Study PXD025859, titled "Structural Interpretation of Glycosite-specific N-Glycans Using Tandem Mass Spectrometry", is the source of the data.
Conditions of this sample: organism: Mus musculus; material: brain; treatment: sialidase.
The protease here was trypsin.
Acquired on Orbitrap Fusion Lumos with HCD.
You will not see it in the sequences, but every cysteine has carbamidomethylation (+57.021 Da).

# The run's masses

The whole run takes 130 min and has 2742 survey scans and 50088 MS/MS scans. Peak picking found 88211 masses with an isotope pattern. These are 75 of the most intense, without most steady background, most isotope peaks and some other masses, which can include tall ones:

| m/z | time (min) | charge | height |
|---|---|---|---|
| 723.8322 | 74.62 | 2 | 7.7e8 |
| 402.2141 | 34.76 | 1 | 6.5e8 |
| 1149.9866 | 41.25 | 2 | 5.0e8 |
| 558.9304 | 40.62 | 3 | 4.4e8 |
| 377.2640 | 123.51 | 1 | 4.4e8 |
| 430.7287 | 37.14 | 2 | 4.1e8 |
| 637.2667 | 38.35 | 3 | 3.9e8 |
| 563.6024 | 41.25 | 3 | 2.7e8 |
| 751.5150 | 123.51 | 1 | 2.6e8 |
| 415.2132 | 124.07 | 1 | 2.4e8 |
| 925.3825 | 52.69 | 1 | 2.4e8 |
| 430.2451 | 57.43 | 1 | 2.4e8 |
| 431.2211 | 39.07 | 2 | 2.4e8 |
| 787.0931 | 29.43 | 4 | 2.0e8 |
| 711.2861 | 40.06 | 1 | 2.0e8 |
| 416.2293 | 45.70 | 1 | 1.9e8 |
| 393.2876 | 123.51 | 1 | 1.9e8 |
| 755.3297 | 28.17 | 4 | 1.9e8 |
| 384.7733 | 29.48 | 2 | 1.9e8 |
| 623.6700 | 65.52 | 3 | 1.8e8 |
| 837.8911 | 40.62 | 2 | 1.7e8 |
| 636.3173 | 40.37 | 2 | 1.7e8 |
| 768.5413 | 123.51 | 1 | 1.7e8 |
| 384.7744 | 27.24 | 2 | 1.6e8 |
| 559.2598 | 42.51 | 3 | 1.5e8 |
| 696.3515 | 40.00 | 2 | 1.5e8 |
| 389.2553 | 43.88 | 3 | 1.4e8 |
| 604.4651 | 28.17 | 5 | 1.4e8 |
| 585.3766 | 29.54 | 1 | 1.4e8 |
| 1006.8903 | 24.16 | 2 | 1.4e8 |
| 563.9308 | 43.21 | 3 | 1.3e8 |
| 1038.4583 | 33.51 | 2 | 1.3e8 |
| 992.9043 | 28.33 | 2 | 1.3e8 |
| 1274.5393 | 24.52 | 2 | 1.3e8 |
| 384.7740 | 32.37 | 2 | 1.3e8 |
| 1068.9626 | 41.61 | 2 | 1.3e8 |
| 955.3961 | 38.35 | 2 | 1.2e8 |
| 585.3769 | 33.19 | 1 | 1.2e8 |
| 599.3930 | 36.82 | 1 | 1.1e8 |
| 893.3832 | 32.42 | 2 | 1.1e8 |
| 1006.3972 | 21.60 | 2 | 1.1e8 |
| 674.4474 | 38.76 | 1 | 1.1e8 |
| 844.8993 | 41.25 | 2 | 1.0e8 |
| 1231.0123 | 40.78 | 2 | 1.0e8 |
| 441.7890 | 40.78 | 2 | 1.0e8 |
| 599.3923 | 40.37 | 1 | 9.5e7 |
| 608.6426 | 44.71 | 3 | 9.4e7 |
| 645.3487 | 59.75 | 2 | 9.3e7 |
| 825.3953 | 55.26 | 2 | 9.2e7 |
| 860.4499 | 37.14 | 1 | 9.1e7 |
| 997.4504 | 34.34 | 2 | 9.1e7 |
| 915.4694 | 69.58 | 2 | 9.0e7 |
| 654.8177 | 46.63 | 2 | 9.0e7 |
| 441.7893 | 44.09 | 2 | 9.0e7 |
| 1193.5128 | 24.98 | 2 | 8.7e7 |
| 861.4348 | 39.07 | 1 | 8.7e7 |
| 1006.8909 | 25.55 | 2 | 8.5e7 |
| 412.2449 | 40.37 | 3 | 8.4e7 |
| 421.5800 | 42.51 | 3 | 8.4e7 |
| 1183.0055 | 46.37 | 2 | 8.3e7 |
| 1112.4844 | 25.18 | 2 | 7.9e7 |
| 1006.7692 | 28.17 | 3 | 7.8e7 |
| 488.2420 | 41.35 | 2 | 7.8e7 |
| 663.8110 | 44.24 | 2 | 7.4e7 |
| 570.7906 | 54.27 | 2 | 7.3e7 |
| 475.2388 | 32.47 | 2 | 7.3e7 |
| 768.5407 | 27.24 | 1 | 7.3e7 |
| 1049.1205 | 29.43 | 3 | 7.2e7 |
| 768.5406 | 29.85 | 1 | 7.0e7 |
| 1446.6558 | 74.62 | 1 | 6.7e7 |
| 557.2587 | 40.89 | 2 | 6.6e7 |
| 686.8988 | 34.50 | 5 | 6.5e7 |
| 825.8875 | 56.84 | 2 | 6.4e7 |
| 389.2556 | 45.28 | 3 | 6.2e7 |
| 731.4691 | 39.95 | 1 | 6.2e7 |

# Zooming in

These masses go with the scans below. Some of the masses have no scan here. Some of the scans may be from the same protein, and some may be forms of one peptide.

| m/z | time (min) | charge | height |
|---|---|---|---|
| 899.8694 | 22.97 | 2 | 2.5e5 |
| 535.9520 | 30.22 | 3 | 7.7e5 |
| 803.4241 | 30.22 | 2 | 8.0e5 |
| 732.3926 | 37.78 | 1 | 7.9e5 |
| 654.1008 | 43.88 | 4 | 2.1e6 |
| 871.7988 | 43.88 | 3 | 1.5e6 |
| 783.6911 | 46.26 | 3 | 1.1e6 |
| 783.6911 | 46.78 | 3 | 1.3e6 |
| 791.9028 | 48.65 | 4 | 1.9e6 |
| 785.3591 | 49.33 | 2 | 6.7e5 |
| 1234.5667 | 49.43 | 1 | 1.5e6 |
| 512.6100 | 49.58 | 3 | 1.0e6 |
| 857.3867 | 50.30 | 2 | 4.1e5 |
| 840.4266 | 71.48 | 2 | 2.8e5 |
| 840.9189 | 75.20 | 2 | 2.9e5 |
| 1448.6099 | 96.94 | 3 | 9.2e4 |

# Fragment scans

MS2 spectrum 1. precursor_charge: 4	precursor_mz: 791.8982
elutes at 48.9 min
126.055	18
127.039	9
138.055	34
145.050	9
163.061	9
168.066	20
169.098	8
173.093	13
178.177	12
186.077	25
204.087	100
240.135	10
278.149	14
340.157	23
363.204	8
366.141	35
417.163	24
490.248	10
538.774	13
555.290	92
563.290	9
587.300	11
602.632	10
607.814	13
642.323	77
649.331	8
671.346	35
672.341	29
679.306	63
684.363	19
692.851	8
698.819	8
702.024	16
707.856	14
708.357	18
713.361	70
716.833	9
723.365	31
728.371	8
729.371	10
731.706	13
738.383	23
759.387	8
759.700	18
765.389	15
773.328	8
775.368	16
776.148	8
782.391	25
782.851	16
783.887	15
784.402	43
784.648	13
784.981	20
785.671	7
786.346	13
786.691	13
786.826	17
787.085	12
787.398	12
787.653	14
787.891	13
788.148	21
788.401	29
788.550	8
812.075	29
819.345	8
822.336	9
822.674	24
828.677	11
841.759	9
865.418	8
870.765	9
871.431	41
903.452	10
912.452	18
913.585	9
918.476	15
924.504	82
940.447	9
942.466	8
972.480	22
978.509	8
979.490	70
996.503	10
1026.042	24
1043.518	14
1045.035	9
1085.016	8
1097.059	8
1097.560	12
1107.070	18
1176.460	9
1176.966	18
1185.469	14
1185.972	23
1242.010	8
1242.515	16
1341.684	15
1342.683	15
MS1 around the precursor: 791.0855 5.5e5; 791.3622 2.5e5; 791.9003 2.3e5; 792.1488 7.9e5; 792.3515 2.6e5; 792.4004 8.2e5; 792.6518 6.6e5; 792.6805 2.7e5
Fragment ions: none made
Peptide candidates: no confident match

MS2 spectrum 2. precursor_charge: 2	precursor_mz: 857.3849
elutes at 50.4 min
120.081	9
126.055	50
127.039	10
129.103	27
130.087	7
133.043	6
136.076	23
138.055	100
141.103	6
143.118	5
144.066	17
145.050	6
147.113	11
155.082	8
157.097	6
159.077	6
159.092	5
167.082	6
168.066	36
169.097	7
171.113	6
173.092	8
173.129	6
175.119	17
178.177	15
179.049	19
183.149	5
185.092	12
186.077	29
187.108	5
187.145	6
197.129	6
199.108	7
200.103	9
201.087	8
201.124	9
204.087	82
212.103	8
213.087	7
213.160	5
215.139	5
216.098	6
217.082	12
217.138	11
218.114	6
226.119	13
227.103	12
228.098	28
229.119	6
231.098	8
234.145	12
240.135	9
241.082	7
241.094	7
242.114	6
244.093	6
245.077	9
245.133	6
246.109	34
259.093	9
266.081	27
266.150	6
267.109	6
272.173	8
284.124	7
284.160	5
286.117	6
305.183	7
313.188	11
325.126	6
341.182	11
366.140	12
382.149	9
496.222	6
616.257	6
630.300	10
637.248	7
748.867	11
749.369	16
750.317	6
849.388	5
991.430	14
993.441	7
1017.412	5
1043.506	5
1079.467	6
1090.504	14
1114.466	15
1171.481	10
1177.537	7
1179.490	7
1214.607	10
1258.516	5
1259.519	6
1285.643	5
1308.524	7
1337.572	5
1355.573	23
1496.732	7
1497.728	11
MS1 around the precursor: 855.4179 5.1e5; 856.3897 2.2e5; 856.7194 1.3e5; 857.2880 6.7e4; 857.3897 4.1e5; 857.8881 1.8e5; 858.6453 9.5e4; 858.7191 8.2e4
Fragment ions: 179.05 y1 +C | 266.08 y2 +S | 1017.41 y9 | 1114.47 y10 +P | 1171.48 y11 +G | 1258.52 y12 +S | 1355.57 y13 +P | 246.11 b3 +SGT | 1337.57 y13-H2O | 228.10 b3-H2O | 341.18 b4-H2O | 218.11 a3 | 133.04 Imm-C(cam) | 1259.52 y12 13C
Peptide candidates:
#1 SGTLPSGPPGHTMEVSC [very strong, 99%]
Protein: Protein NDRG2 (Ndrg2, Q9QYG0)

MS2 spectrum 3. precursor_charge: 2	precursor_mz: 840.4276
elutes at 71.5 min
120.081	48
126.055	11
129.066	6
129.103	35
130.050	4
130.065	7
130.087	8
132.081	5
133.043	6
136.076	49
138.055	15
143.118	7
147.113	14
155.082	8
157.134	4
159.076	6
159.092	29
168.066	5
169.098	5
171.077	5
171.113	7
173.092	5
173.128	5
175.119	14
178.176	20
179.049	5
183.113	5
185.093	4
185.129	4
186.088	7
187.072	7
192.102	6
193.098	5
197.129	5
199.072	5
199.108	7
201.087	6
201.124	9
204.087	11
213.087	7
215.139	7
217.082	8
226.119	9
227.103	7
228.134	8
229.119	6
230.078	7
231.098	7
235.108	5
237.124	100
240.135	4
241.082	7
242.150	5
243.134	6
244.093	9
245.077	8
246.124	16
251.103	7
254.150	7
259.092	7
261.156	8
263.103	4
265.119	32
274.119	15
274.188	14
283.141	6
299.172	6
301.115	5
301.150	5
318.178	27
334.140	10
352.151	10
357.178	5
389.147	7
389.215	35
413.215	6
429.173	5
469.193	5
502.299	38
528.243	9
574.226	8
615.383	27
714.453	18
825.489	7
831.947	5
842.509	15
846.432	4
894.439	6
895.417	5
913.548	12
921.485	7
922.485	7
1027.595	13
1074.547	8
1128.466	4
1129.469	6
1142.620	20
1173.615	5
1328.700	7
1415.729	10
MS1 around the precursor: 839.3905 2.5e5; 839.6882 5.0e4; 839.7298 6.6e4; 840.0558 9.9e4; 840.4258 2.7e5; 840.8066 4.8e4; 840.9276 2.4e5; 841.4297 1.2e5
Fragment ions: 147.11 y1 +K | 261.16 y2 +N | 318.18 y3 +G | 389.22 y4 +A | 502.30 y5 +L | 615.38 y6 +I | 714.45 y7 +V | 842.51 y8 +Q | 913.55 y9 +A | 1027.60 y10 +N | 1142.62 y11 +D | 1328.70 y12 +W | 1415.73 y13 +S | 265.12 b2 +TY | 352.15 b3 +S | 129.10 y1-H2O | 130.09 y1-NH3 | 301.15 y3-NH3 | 825.49 y8-NH3 | 334.14 b3-H2O | 237.12 a2 | 129.07 AG internal | 157.13 LA-CO internal | 185.13 LA internal | 186.09 NA internal | 228.13 QV internal | 230.08 DN internal | 242.15 LAG internal | 246.12 SW-CO internal | 251.10 YS internal | 274.12 SW internal | 299.17 AQV internal | 301.12 DNA internal | 389.15 SWD internal | 413.22 NAQV internal | 429.17 DNAQ internal | 136.08 Imm-Y | 159.09 Imm-W
Peptide candidates:
#1 TYSWDNAQVILAGNK [very strong, 99%]
Protein: Ras-related protein Rab-3C (Rab3c, P62823)

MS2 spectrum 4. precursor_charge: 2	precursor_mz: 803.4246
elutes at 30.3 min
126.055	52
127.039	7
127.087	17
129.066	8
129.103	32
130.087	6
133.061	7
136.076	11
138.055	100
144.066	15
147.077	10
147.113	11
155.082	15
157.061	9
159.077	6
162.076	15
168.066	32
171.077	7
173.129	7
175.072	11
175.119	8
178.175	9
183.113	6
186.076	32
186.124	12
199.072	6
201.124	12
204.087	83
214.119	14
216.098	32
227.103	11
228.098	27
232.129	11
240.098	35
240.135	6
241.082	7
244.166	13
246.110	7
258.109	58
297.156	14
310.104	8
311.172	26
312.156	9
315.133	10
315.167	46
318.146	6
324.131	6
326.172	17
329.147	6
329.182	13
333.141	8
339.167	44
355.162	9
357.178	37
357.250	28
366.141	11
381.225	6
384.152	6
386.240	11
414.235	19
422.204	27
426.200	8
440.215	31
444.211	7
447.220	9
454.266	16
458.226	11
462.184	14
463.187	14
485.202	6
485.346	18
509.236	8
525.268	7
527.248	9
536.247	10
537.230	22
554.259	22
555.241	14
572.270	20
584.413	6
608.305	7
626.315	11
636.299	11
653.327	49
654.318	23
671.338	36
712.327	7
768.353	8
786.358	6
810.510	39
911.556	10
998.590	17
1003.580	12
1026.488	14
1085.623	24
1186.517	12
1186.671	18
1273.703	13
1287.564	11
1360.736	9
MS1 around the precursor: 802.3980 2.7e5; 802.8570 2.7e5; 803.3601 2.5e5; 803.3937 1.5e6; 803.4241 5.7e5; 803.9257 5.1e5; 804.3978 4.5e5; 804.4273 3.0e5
Fragment ions: 147.11 y1 +K | 357.25 y3 +PL | 485.35 y4 +K | 584.41 y5 +V | 810.51 y7 +PE | 911.56 y8 +T | 998.59 y9 +S | 1085.62 y10 +S | 1186.67 y11 +T | 1273.70 y12 +S | 1360.74 y13 +S | 175.07 b2 +SS | 246.11 b3 +A | 333.14 b4 +S | 129.10 y1-H2O | 130.09 y1-NH3 | 157.06 b2-H2O | 228.10 b3-H2O | 315.13 b4-H2O | 147.08 a2
Peptide candidates:
#1 SSASSTSSTPEVKPLK [very strong, 99%]
Protein: Arf-GAP domain and FG repeat-containing protein 1 (Agfg1, Q8K2K6)

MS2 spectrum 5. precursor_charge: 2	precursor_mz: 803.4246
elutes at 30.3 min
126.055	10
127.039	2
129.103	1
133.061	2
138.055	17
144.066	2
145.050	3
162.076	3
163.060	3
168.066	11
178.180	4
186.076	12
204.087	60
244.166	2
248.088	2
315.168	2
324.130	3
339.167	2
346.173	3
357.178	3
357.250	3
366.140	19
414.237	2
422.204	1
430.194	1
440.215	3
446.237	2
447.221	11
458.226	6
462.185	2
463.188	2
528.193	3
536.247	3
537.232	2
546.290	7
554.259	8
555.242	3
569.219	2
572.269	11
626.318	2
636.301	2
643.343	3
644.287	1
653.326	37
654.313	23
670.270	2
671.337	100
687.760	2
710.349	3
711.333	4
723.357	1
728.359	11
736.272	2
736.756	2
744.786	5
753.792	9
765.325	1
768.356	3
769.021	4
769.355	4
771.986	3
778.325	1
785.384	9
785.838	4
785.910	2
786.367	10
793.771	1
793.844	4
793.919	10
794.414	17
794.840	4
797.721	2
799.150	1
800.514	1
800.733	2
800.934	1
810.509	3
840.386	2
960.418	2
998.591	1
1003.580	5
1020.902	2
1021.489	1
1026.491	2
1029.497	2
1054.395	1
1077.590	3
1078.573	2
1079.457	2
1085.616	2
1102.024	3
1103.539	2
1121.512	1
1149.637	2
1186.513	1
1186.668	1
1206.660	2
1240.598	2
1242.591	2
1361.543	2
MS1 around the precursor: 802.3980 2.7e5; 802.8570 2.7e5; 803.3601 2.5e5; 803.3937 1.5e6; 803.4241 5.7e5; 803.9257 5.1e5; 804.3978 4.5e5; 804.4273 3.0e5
Same precursor as scan 4 and at about the same time. The peaks in common include that scan's y3, y7, y9, y10 and y11.
Fragment ions: 357.25 y3 +PLK | 810.51 y7 | 998.59 y9 +ST | 1085.62 y10 +S | 1186.67 y11 +T | 129.10 y1-H2O | 778.33 b9-H2O | 794.41 prec-H2O²⁺
Peptide candidates:
#1 SSASSTSSTPEVKPLK [moderate, 65%]
Protein: Arf-GAP domain and FG repeat-containing protein 1 (Agfg1, Q8K2K6), if the peptide is right

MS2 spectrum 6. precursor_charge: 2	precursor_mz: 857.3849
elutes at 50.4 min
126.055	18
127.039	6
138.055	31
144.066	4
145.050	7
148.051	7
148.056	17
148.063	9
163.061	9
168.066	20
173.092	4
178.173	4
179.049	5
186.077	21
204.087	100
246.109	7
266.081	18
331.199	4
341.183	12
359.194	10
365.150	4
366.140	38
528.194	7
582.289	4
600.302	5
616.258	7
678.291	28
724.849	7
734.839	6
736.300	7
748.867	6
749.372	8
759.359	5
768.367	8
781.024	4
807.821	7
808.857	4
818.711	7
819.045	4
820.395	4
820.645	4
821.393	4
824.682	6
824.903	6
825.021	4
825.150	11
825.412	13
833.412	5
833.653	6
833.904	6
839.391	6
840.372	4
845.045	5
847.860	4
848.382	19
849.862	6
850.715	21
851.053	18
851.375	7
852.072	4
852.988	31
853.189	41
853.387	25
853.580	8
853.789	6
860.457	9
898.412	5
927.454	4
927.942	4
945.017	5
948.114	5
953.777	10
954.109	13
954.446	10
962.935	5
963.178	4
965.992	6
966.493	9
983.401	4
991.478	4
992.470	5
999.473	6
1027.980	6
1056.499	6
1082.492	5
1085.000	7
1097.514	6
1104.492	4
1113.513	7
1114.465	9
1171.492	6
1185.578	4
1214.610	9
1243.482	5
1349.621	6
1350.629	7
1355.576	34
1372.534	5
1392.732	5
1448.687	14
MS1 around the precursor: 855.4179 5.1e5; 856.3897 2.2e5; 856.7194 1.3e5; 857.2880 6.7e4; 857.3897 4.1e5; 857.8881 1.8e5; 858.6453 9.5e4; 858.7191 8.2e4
The same precursor as scan 2 and at about the same time. Recurring here: that scan's b3, y1, y2, y10, y11 and y13.
Fragment ions: 179.05 y1 +C | 266.08 y2 +S | 365.15 y3 +V | 1114.47 y10 | 1171.49 y11 +G | 1355.58 y13 +PS | 678.29 y13²⁺ | 734.84 y14²⁺ +L | 246.11 b3 +SGT | 359.19 b4 +L | 600.30 b7 +PSG | 1349.62 b14 | 1448.69 b15 +V | 724.85 b15²⁺ | 768.37 b16²⁺ +S | 341.18 b4-H2O | 582.29 b7-H2O | 833.41 b10-H2O | 759.36 b16-H2O²⁺ | 331.20 a4 | 848.38 prec-H2O²⁺ | 1350.63 b14 13C
Peptide candidates:
#1 SGTLPSGPPGHTMEVSC [strong, 85%]
Protein: Protein NDRG2 (Ndrg2, Q9QYG0)

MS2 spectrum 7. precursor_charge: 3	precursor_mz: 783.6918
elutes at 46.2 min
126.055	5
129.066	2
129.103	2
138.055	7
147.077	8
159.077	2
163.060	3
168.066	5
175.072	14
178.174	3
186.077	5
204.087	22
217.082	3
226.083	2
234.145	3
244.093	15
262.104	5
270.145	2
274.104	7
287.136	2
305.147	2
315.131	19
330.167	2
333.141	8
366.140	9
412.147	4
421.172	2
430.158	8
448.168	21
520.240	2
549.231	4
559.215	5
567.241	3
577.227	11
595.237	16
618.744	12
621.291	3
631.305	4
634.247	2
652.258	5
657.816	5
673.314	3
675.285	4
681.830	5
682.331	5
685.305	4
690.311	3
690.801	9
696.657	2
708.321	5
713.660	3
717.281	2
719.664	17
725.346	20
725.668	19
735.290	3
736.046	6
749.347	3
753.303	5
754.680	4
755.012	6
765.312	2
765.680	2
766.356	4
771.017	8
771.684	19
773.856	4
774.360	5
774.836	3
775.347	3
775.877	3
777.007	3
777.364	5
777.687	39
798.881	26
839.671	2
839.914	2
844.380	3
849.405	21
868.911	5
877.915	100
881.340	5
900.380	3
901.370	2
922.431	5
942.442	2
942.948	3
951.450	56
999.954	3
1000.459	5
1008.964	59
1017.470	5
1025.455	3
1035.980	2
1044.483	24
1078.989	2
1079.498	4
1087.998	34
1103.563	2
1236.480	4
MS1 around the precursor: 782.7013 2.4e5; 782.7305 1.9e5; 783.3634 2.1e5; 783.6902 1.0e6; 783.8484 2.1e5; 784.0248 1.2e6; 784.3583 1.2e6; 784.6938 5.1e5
Fragment ions: 234.15 y2 +SK | 631.31 y12²⁺ | 681.83 y13²⁺ +T | 725.35 y14²⁺ +S | 798.88 y15²⁺ +F | 849.41 y16²⁺ +T | 877.92 y17²⁺ +G | 951.45 y18²⁺ +F | 1008.96 y19²⁺ +D | 1044.48 y20²⁺ +A | 696.66 y20³⁺ | 1088.00 y21²⁺ +S | 725.67 y21³⁺ | 754.68 y22³⁺ +S | 175.07 b2 +SS | 262.10 b3 +S | 333.14 b4 +A | 448.17 b5 +D | 595.24 b6 +F | 652.26 b7 +G | 753.30 b8 +T | 900.38 b9 +F | 129.10 y1-H2O | 673.31 y13-NH3²⁺ | 868.91 y17-H2O²⁺ | 999.95 y19-H2O²⁺ | 1000.46 y19-NH3²⁺ | 1078.99 y21-H2O²⁺ | 244.09 b3-H2O | 315.13 b4-H2O | 430.16 b5-H2O | 577.23 b6-H2O | 634.25 b7-H2O | 735.29 b8-H2O | 147.08 a2 | 305.15 a4 | 567.24 a6 | 777.69 prec-H2O³⁺ | 159.08 SA internal | 274.10 SAD internal | 421.17 SADF internal | 682.33 y13²⁺ 13C | 755.01 y22³⁺ 13C | 1079.50 y21-H2O²⁺ 13C
Peptide candidates:
#1 SSSADFGTFSTSQSHQ(deam)TASTVSK [weak, 50%]
#2 SSSADFGTFSTSQ(deam)SHQTASTVSK [weak, 40%]
Protein: Arf-GAP domain and FG repeat-containing protein 1 (Agfg1, Q8K2K6)

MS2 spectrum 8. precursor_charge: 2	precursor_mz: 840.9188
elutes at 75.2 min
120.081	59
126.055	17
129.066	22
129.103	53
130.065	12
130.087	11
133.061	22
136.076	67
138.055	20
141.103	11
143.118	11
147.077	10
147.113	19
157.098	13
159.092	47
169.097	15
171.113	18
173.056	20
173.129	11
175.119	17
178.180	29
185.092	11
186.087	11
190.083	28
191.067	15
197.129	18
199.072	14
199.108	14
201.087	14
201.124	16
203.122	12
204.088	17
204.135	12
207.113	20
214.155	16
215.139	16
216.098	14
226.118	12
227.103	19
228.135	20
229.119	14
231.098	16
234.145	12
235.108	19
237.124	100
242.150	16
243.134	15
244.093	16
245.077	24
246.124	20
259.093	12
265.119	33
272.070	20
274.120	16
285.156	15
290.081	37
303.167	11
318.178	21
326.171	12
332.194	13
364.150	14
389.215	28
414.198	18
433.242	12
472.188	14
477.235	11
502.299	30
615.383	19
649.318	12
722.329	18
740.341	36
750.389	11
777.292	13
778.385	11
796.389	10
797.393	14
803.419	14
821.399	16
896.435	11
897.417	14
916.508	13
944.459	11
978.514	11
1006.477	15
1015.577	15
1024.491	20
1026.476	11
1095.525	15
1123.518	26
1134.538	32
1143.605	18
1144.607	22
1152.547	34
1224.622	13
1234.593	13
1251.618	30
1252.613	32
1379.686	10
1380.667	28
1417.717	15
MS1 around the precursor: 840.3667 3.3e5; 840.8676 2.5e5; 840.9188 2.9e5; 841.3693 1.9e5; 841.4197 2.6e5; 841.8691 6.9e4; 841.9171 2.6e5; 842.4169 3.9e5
Fragment ions: 147.11 y1 +K | 318.18 y3 +GN | 389.22 y4 +A | 502.30 y5 +L | 615.38 y6 +I | 1143.61 y11 | 265.12 b2 +TY | 129.10 y1-H2O | 130.09 y1-NH3 | 237.12 a2 | 242.15 LAG internal | 414.20 NAQ(deam)V internal | 136.08 Imm-Y | 159.09 Imm-W | 1144.61 y11 13C
Peptide candidates:
#1 TYSWDNAQ(deam)VILAGNK [weak, 45%]
#2 TYSWDN(deam)AQVILAGNK [weak, 40%]
Protein: Ras-related protein Rab-3C (Rab3c, P62823)

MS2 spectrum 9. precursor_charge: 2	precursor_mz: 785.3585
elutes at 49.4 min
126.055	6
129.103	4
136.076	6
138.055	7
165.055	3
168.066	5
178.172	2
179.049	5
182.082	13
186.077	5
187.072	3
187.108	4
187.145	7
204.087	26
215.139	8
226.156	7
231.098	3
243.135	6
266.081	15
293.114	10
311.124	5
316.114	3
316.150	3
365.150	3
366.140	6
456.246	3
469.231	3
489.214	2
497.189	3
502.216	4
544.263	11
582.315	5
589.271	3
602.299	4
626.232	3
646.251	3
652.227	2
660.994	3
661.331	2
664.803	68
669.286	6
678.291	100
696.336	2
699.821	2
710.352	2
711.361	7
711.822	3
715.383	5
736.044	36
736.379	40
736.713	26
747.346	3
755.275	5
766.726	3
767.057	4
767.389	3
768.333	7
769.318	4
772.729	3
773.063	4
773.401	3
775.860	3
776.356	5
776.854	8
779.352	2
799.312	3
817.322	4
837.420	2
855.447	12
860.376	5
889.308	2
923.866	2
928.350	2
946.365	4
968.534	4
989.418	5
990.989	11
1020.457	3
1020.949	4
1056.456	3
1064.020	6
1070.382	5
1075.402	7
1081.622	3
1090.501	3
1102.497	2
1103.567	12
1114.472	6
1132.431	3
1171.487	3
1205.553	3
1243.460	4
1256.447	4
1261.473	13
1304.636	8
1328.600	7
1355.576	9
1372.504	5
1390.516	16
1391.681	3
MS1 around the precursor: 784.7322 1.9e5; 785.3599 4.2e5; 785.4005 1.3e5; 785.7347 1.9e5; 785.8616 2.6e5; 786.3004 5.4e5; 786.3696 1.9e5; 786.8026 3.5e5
Against scan 2, the neutral mass is about 144.05 Da lighter. Shared peaks include that scan's y1, y2, y10, y11 and y13.
Fragment ions: 179.05 y1 +C | 266.08 y2 +S | 365.15 y3 +V | 1114.47 y10 | 1171.49 y11 +G | 1355.58 y13 +PS | 678.29 y13²⁺ | 215.14 b2 +TL | 456.25 b5 +PSG | 1304.64 b13 | 696.34 b14²⁺ +S | 669.29 y13-H2O²⁺ | 187.15 a2 | 776.36 prec-H2O²⁺ | 316.15 EVS internal | 776.85 prec-H2O²⁺ 13C
Peptide candidates:
#1 TLPSGPPGHTMEVSC [weak, 60%]
Protein: Protein NDRG2 (Ndrg2, Q9QYG0), if the peptide is right

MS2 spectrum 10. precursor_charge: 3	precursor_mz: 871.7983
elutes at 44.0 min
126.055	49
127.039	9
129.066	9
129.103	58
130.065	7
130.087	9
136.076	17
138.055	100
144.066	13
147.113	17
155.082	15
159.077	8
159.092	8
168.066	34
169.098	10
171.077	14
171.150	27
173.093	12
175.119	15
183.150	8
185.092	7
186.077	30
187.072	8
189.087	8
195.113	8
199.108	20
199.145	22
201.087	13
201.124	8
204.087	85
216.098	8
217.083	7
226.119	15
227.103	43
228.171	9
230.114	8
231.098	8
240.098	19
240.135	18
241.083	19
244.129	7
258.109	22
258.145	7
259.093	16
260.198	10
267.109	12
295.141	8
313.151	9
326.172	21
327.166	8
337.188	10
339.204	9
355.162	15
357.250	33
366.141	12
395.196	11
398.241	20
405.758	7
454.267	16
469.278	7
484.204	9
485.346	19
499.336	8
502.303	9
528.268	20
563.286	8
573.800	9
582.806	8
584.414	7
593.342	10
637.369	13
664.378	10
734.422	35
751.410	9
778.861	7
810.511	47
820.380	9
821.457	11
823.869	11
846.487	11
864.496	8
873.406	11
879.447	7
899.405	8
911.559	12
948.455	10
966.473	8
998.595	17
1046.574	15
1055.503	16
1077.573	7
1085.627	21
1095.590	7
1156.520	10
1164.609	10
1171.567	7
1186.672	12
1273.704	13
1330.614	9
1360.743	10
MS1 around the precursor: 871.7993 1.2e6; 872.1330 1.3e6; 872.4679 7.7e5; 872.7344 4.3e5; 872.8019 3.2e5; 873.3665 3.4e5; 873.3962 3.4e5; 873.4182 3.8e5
Against scan 4, the neutral mass is about 1007.54 Da heavier. The peaks in common include scan 4's y5, y7, y8, y9, y10, y11, y12 and y13.
Fragment ions: 147.11 y1 +K | 260.20 y2 +L | 357.25 y3 +P | 485.35 y4 +K | 584.41 y5 +V | 810.51 y7 +PE | 405.76 y7²⁺ | 911.56 y8 +T | 998.60 y9 +S | 1085.63 y10 +S | 1186.67 y11 +T | 1273.70 y12 +S | 1360.74 y13 +S | 199.15 b2 +VV | 593.34 b6 | 664.38 b7 +A | 751.41 b8 +S | 864.50 b9 +I | 1095.59 b12 +SGS | 129.10 y1-H2O | 130.09 y1-NH3 | 339.20 b4-H2O | 846.49 b9-H2O | 1077.57 b12-H2O | 1164.61 b13-H2O | 582.81 b13-H2O²⁺ | 171.15 a2 | 240.14 VAS-H2O internal | 258.15 VAS internal | 326.17 PEV internal | 454.27 PEVK internal
Peptide candidates:
#1 VVASVHASISGSSASSTSSTPEVKPLK [very strong, 99%]
Protein: Arf-GAP domain and FG repeat-containing protein 1 (Agfg1, Q8K2K6)

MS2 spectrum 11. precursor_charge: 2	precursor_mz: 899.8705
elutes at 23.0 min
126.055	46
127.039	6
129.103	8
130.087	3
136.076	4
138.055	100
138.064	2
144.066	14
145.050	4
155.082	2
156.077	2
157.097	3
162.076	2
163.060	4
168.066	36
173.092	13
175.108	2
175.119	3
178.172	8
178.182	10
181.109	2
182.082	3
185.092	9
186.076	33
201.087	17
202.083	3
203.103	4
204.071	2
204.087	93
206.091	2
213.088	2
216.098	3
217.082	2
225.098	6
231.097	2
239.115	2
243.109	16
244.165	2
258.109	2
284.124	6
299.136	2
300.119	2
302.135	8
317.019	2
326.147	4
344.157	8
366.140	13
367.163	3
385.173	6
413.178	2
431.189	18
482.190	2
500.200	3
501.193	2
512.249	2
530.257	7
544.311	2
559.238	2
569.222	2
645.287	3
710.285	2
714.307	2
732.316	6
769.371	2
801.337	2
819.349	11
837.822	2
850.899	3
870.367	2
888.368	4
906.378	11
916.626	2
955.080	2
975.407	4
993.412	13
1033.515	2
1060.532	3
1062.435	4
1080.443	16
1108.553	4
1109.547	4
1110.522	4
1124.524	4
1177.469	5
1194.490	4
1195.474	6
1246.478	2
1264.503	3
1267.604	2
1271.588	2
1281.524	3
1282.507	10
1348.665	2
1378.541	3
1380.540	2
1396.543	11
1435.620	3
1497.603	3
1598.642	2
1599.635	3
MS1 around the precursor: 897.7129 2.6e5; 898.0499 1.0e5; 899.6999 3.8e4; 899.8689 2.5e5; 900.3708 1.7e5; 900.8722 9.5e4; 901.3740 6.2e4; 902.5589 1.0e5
Fragment ions: 243.11 y2 +HS | 344.16 y3 +T | 431.19 y4 +S | 530.26 y5 +V | 645.29 y6 +D | 732.32 y7 +S | 819.35 y8 +S | 906.38 y9 +S | 993.41 y10 +S | 1080.44 y11 +S | 1195.47 y12 +N(deam) | 1282.51 y13 +S | 1396.54 y14 +N | 1497.60 y15 +T | 1598.64 y16 +T | 201.09 b2 +AQ(deam) | 302.14 b3 +T | 225.10 y2-H2O | 326.15 y3-H2O | 413.18 y4-H2O | 512.25 y5-H2O | 714.31 y7-H2O | 801.34 y8-H2O | 888.37 y9-H2O | 975.41 y10-H2O | 1062.44 y11-H2O | 1177.47 y12-H2O | 1264.50 y13-H2O | 1378.54 y14-H2O | 284.12 b3-H2O | 385.17 b4-H2O | 500.20 b5-NH3 | 173.09 a2 | 1599.64 y16 13C
Peptide candidates:
#1 AQ(deam)TTNSN(deam)SSSSSDVSTHS [moderate, 75%]
#2 AQ(deam)TTN(deam)SNSSSSSDVSTHS [very weak, 20%]
Protein: CLIP-associating protein 1 (Clasp1, Q80TV8)

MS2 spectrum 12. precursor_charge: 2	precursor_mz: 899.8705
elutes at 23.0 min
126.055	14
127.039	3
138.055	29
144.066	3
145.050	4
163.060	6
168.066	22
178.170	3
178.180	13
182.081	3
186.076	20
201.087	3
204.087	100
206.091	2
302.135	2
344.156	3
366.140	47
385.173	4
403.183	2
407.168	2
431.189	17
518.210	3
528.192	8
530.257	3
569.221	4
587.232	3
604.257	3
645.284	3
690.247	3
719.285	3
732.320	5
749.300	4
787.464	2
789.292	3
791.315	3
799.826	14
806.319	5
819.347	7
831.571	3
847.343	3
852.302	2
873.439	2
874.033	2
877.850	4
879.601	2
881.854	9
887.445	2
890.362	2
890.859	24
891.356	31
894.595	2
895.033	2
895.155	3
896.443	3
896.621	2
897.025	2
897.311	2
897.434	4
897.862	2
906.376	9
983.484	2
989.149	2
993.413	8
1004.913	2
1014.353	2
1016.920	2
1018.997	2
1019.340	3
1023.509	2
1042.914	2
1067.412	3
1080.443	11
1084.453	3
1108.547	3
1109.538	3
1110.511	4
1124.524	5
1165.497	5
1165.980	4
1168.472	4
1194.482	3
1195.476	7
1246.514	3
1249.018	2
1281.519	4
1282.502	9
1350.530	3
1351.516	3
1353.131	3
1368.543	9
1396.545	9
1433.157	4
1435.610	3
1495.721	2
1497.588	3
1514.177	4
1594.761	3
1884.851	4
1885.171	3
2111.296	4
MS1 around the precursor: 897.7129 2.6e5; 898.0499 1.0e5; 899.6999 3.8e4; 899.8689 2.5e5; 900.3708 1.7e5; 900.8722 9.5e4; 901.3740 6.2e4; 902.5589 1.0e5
Fragment ions: 344.16 y3 +THS | 431.19 y4 +S | 530.26 y5 +V | 645.28 y6 +D | 732.32 y7 +S | 819.35 y8 +S | 906.38 y9 +S | 993.41 y10 +S | 1080.44 y11 +S | 1195.48 y12 +N(deam) | 1282.50 y13 +S | 1396.55 y14 +N | 1497.59 y15 +T | 749.30 y15²⁺ | 799.83 y16²⁺ +T | 201.09 b2 +AQ(deam) | 302.14 b3 +T | 403.18 b4 +T | 604.26 b6 +NS | 719.29 b7 +N(deam) | 806.32 b8 +S | 1067.41 b11 +SSS | 1368.54 b14 +SDV | 847.34 b17²⁺ +STH | 791.32 y16-NH3²⁺ | 385.17 b4-H2O | 587.23 b6-NH3 | 789.29 b8-NH3 | 1350.53 b14-H2O | 1351.52 b14-NH3 | 890.86 prec-H2O²⁺ | 891.36 prec-NH3²⁺
Peptide candidates:
#1 AQ(deam)TTNSN(deam)SSSSSDVSTHS [weak, 50%]
#2 AQ(deam)TTN(deam)SNSSSSSDVSTHS [weak, 50%]
Protein: CLIP-associating protein 1 (Clasp1, Q80TV8)

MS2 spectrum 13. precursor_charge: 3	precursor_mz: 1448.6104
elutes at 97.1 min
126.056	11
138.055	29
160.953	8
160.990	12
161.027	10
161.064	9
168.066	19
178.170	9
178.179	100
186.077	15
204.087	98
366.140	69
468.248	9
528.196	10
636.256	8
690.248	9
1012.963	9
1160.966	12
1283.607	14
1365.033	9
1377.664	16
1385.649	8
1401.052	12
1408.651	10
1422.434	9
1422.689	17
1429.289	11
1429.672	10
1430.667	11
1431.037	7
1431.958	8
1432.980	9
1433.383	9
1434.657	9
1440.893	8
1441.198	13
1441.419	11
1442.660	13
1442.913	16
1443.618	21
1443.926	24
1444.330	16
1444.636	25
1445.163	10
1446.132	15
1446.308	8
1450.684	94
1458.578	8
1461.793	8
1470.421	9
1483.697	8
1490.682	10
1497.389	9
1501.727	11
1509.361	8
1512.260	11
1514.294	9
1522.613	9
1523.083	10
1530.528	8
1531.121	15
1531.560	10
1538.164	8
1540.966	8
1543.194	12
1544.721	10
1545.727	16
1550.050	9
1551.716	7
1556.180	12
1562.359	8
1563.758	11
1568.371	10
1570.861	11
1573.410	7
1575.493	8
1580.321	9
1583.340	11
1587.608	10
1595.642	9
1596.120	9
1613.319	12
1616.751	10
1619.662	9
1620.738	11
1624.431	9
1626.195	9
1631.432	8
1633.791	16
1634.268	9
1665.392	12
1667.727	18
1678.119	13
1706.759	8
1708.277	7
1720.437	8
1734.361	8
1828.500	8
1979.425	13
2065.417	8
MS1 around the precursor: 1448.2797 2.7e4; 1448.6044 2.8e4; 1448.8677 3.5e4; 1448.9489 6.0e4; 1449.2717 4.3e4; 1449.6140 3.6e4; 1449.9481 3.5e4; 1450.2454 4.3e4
Fragment ions: 468.25 y4 | 1283.61 y11 | 1430.67 y12 +F | 1544.72 y13 +N | 1667.73 y28²⁺ | 1160.97 b19²⁺ | 1365.03 b22²⁺ +TCF | 1531.12 b25²⁺ +ANF | 1595.64 b26²⁺ +E | 1522.61 b25-NH3²⁺ | 1442.91 prec-NH3³⁺ | 1545.73 y13 13C
Peptide candidates:
#1 TCNCETEDYGEKFDEN(deam)DVITCFANFETDEVELSYAK [very weak, 20%]
#2 TCNCETEDYGEKFDENDVITCFAN(deam)FETDEVELSYAK [very weak, 15%]
#3 TCNCETEDYGEKFDENDVITCFANFETDEVELSYAK isolated at M+1 [very weak, 10%]
#4 TCN(deam)CETEDYGEKFDENDVITCFANFETDEVELSYAK [very weak, 5%]
Protein: Heterogeneous nuclear ribonucleoprotein U (Hnrnpu, Q8VEK3), if the peptide is right

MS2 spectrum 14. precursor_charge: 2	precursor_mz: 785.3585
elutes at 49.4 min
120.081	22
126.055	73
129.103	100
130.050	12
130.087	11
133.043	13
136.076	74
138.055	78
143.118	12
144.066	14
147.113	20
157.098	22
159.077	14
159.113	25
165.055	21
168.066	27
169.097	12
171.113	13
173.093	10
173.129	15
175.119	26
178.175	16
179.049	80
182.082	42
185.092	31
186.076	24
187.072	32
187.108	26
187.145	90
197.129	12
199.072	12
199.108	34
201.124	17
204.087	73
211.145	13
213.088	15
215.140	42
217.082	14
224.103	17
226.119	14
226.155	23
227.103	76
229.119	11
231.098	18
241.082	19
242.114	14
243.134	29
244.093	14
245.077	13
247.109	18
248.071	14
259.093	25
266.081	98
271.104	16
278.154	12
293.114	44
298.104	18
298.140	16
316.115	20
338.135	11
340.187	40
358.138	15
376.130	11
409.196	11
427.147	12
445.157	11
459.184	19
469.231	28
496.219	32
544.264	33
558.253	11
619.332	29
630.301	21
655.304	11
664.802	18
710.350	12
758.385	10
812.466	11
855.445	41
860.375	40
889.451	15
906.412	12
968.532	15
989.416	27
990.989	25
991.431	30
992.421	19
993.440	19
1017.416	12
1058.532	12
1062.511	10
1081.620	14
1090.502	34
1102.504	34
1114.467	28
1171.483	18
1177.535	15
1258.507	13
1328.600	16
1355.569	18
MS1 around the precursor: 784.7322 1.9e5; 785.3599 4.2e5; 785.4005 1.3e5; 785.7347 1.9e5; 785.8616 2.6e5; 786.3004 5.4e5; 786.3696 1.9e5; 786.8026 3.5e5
Compared with scan 2, the neutral mass is about 144.05 Da lighter. Recurring here: scan 2's y1, y2, y9, y10, y11 and y13.
Fragment ions: 179.05 y1 +C | 266.08 y2 +S | 1017.42 y9 | 1114.47 y10 +P | 1171.48 y11 +G | 1355.57 y13 +PS | 215.14 b2 +TL | 248.07 y2-H2O | 197.13 b2-H2O | 187.15 a2 | 133.04 Imm-C(cam)
Peptide candidates:
#1 TLPSGPPGHTMEVSC [very strong, 99%]
Protein: Protein NDRG2 (Ndrg2, Q9QYG0)

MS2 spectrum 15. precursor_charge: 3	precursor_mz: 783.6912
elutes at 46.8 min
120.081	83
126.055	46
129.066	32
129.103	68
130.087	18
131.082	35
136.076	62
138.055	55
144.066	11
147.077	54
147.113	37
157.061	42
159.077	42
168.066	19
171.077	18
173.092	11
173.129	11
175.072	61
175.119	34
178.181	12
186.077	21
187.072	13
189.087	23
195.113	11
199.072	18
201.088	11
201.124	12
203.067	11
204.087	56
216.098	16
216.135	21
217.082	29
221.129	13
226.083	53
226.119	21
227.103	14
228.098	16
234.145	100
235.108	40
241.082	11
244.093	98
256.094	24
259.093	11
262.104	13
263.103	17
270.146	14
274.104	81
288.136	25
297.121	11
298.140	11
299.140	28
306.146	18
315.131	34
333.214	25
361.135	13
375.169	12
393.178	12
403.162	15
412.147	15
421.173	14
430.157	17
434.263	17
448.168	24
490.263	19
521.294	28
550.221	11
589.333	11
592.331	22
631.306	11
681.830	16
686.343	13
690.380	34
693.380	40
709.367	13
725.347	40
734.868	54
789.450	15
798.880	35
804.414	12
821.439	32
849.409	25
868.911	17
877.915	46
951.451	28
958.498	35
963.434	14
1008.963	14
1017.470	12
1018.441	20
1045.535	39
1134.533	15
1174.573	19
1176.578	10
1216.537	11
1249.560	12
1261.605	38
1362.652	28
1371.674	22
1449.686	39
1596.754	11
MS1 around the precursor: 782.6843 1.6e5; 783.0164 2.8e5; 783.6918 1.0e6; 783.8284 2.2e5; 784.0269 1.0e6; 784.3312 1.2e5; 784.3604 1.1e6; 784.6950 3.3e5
Fragment ions: 147.11 y1 +K | 234.15 y2 +S | 333.21 y3 +V | 434.26 y4 +T | 521.29 y5 +S | 592.33 y6 +A | 693.38 y7 +T | 821.44 y8 +Q | 958.50 y9 +H | 1045.54 y10 +S | 1174.57 y11 +Q(deam) | 1261.61 y12 +S | 631.31 y12²⁺ | 1362.65 y13 +T | 681.83 y13²⁺ | 1449.69 y14 +S | 725.35 y14²⁺ | 1596.75 y15 +F | 798.88 y15²⁺ | 849.41 y16²⁺ +T | 877.92 y17²⁺ +G | 951.45 y18²⁺ +F | 1008.96 y19²⁺ +D | 175.07 b2 +SS | 262.10 b3 +S | 448.17 b5 +AD | 129.10 y1-H2O | 130.09 y1-NH3 | 216.14 y2-H2O | 804.41 y8-NH3 | 868.91 y17-H2O²⁺ | 157.06 b2-H2O | 244.09 b3-H2O | 315.13 b4-H2O | 430.16 b5-H2O | 147.08 a2 | 131.08 SA-CO internal | 159.08 SA internal | 171.08 ST-H2O internal | 173.09 TA internal | 173.13 TV-CO internal | 187.07 AD internal | 189.09 ST internal | 199.07 SQ(deam)-H2O internal | 201.12 TV internal | 217.08 SQ(deam) internal | 235.11 FS internal | 256.09 SAD-H2O internal | 263.10 DF internal | 274.10 SAD internal | 288.14 FGT-H2O internal | 306.15 FGT internal | 361.14 SSAD internal | 393.18 GTFS internal | 421.17 SADF internal | 120.08 Imm-F
Peptide candidates:
#1 SSSADFGTFSTSQ(deam)SHQTASTVSK [very strong, 99%]
Protein: Arf-GAP domain and FG repeat-containing protein 1 (Agfg1, Q8K2K6)

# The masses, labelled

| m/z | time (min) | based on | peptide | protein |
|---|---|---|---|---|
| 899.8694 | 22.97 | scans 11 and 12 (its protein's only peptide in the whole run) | AQ(deam)TTNSN(deam)SSSSSDVSTHS (site uncertain) | Clasp1 (rests on one peptide) |
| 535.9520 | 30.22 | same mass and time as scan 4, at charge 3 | SSASSTSSTPEVKPLK | Agfg1 |
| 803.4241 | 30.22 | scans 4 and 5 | SSASSTSSTPEVKPLK | Agfg1 |
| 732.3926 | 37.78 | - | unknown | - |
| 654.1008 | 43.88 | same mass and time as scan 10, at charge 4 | VVASVHASISGSSASSTSSTPEVKPLK | Agfg1 |
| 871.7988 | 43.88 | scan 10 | VVASVHASISGSSASSTSSTPEVKPLK | Agfg1 |
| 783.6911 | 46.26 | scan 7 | SSSADFGTFSTSQSHQ(deam)TASTVSK (site uncertain) | Agfg1 |
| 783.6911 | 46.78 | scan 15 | SSSADFGTFSTSQ(deam)SHQTASTVSK | Agfg1 |
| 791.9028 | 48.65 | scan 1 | unknown | - |
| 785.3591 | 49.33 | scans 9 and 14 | TLPSGPPGHTMEVSC | Ndrg2 |
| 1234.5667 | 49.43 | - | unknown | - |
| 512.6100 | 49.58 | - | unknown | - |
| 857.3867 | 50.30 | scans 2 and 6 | SGTLPSGPPGHTMEVSC | Ndrg2 |
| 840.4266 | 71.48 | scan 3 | TYSWDNAQVILAGNK | Rab3c |
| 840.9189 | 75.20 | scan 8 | TYSWDNAQ(deam)VILAGNK (site uncertain) | Rab3c |
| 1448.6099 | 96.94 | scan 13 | TCNCETEDYGEKFDEN(deam)DVITCFANFETDEVELSYAK (only a guess) | Hnrnpu, if the peptide is right |

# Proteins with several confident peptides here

- Scans 2, 6 and 14: 2 peptides of Protein NDRG2 (Ndrg2, Q9QYG0). These scans cover residues 355-371 of its 371 residues. Scan 9 may belong here too.
- Scans 4, 7, 10 and 15: 3 peptides of Arf-GAP domain and FG repeat-containing protein 1 (Agfg1, Q8K2K6). These scans cover residues 135-161 and 291-313 of its 561 residues. Scan 5 may belong here too.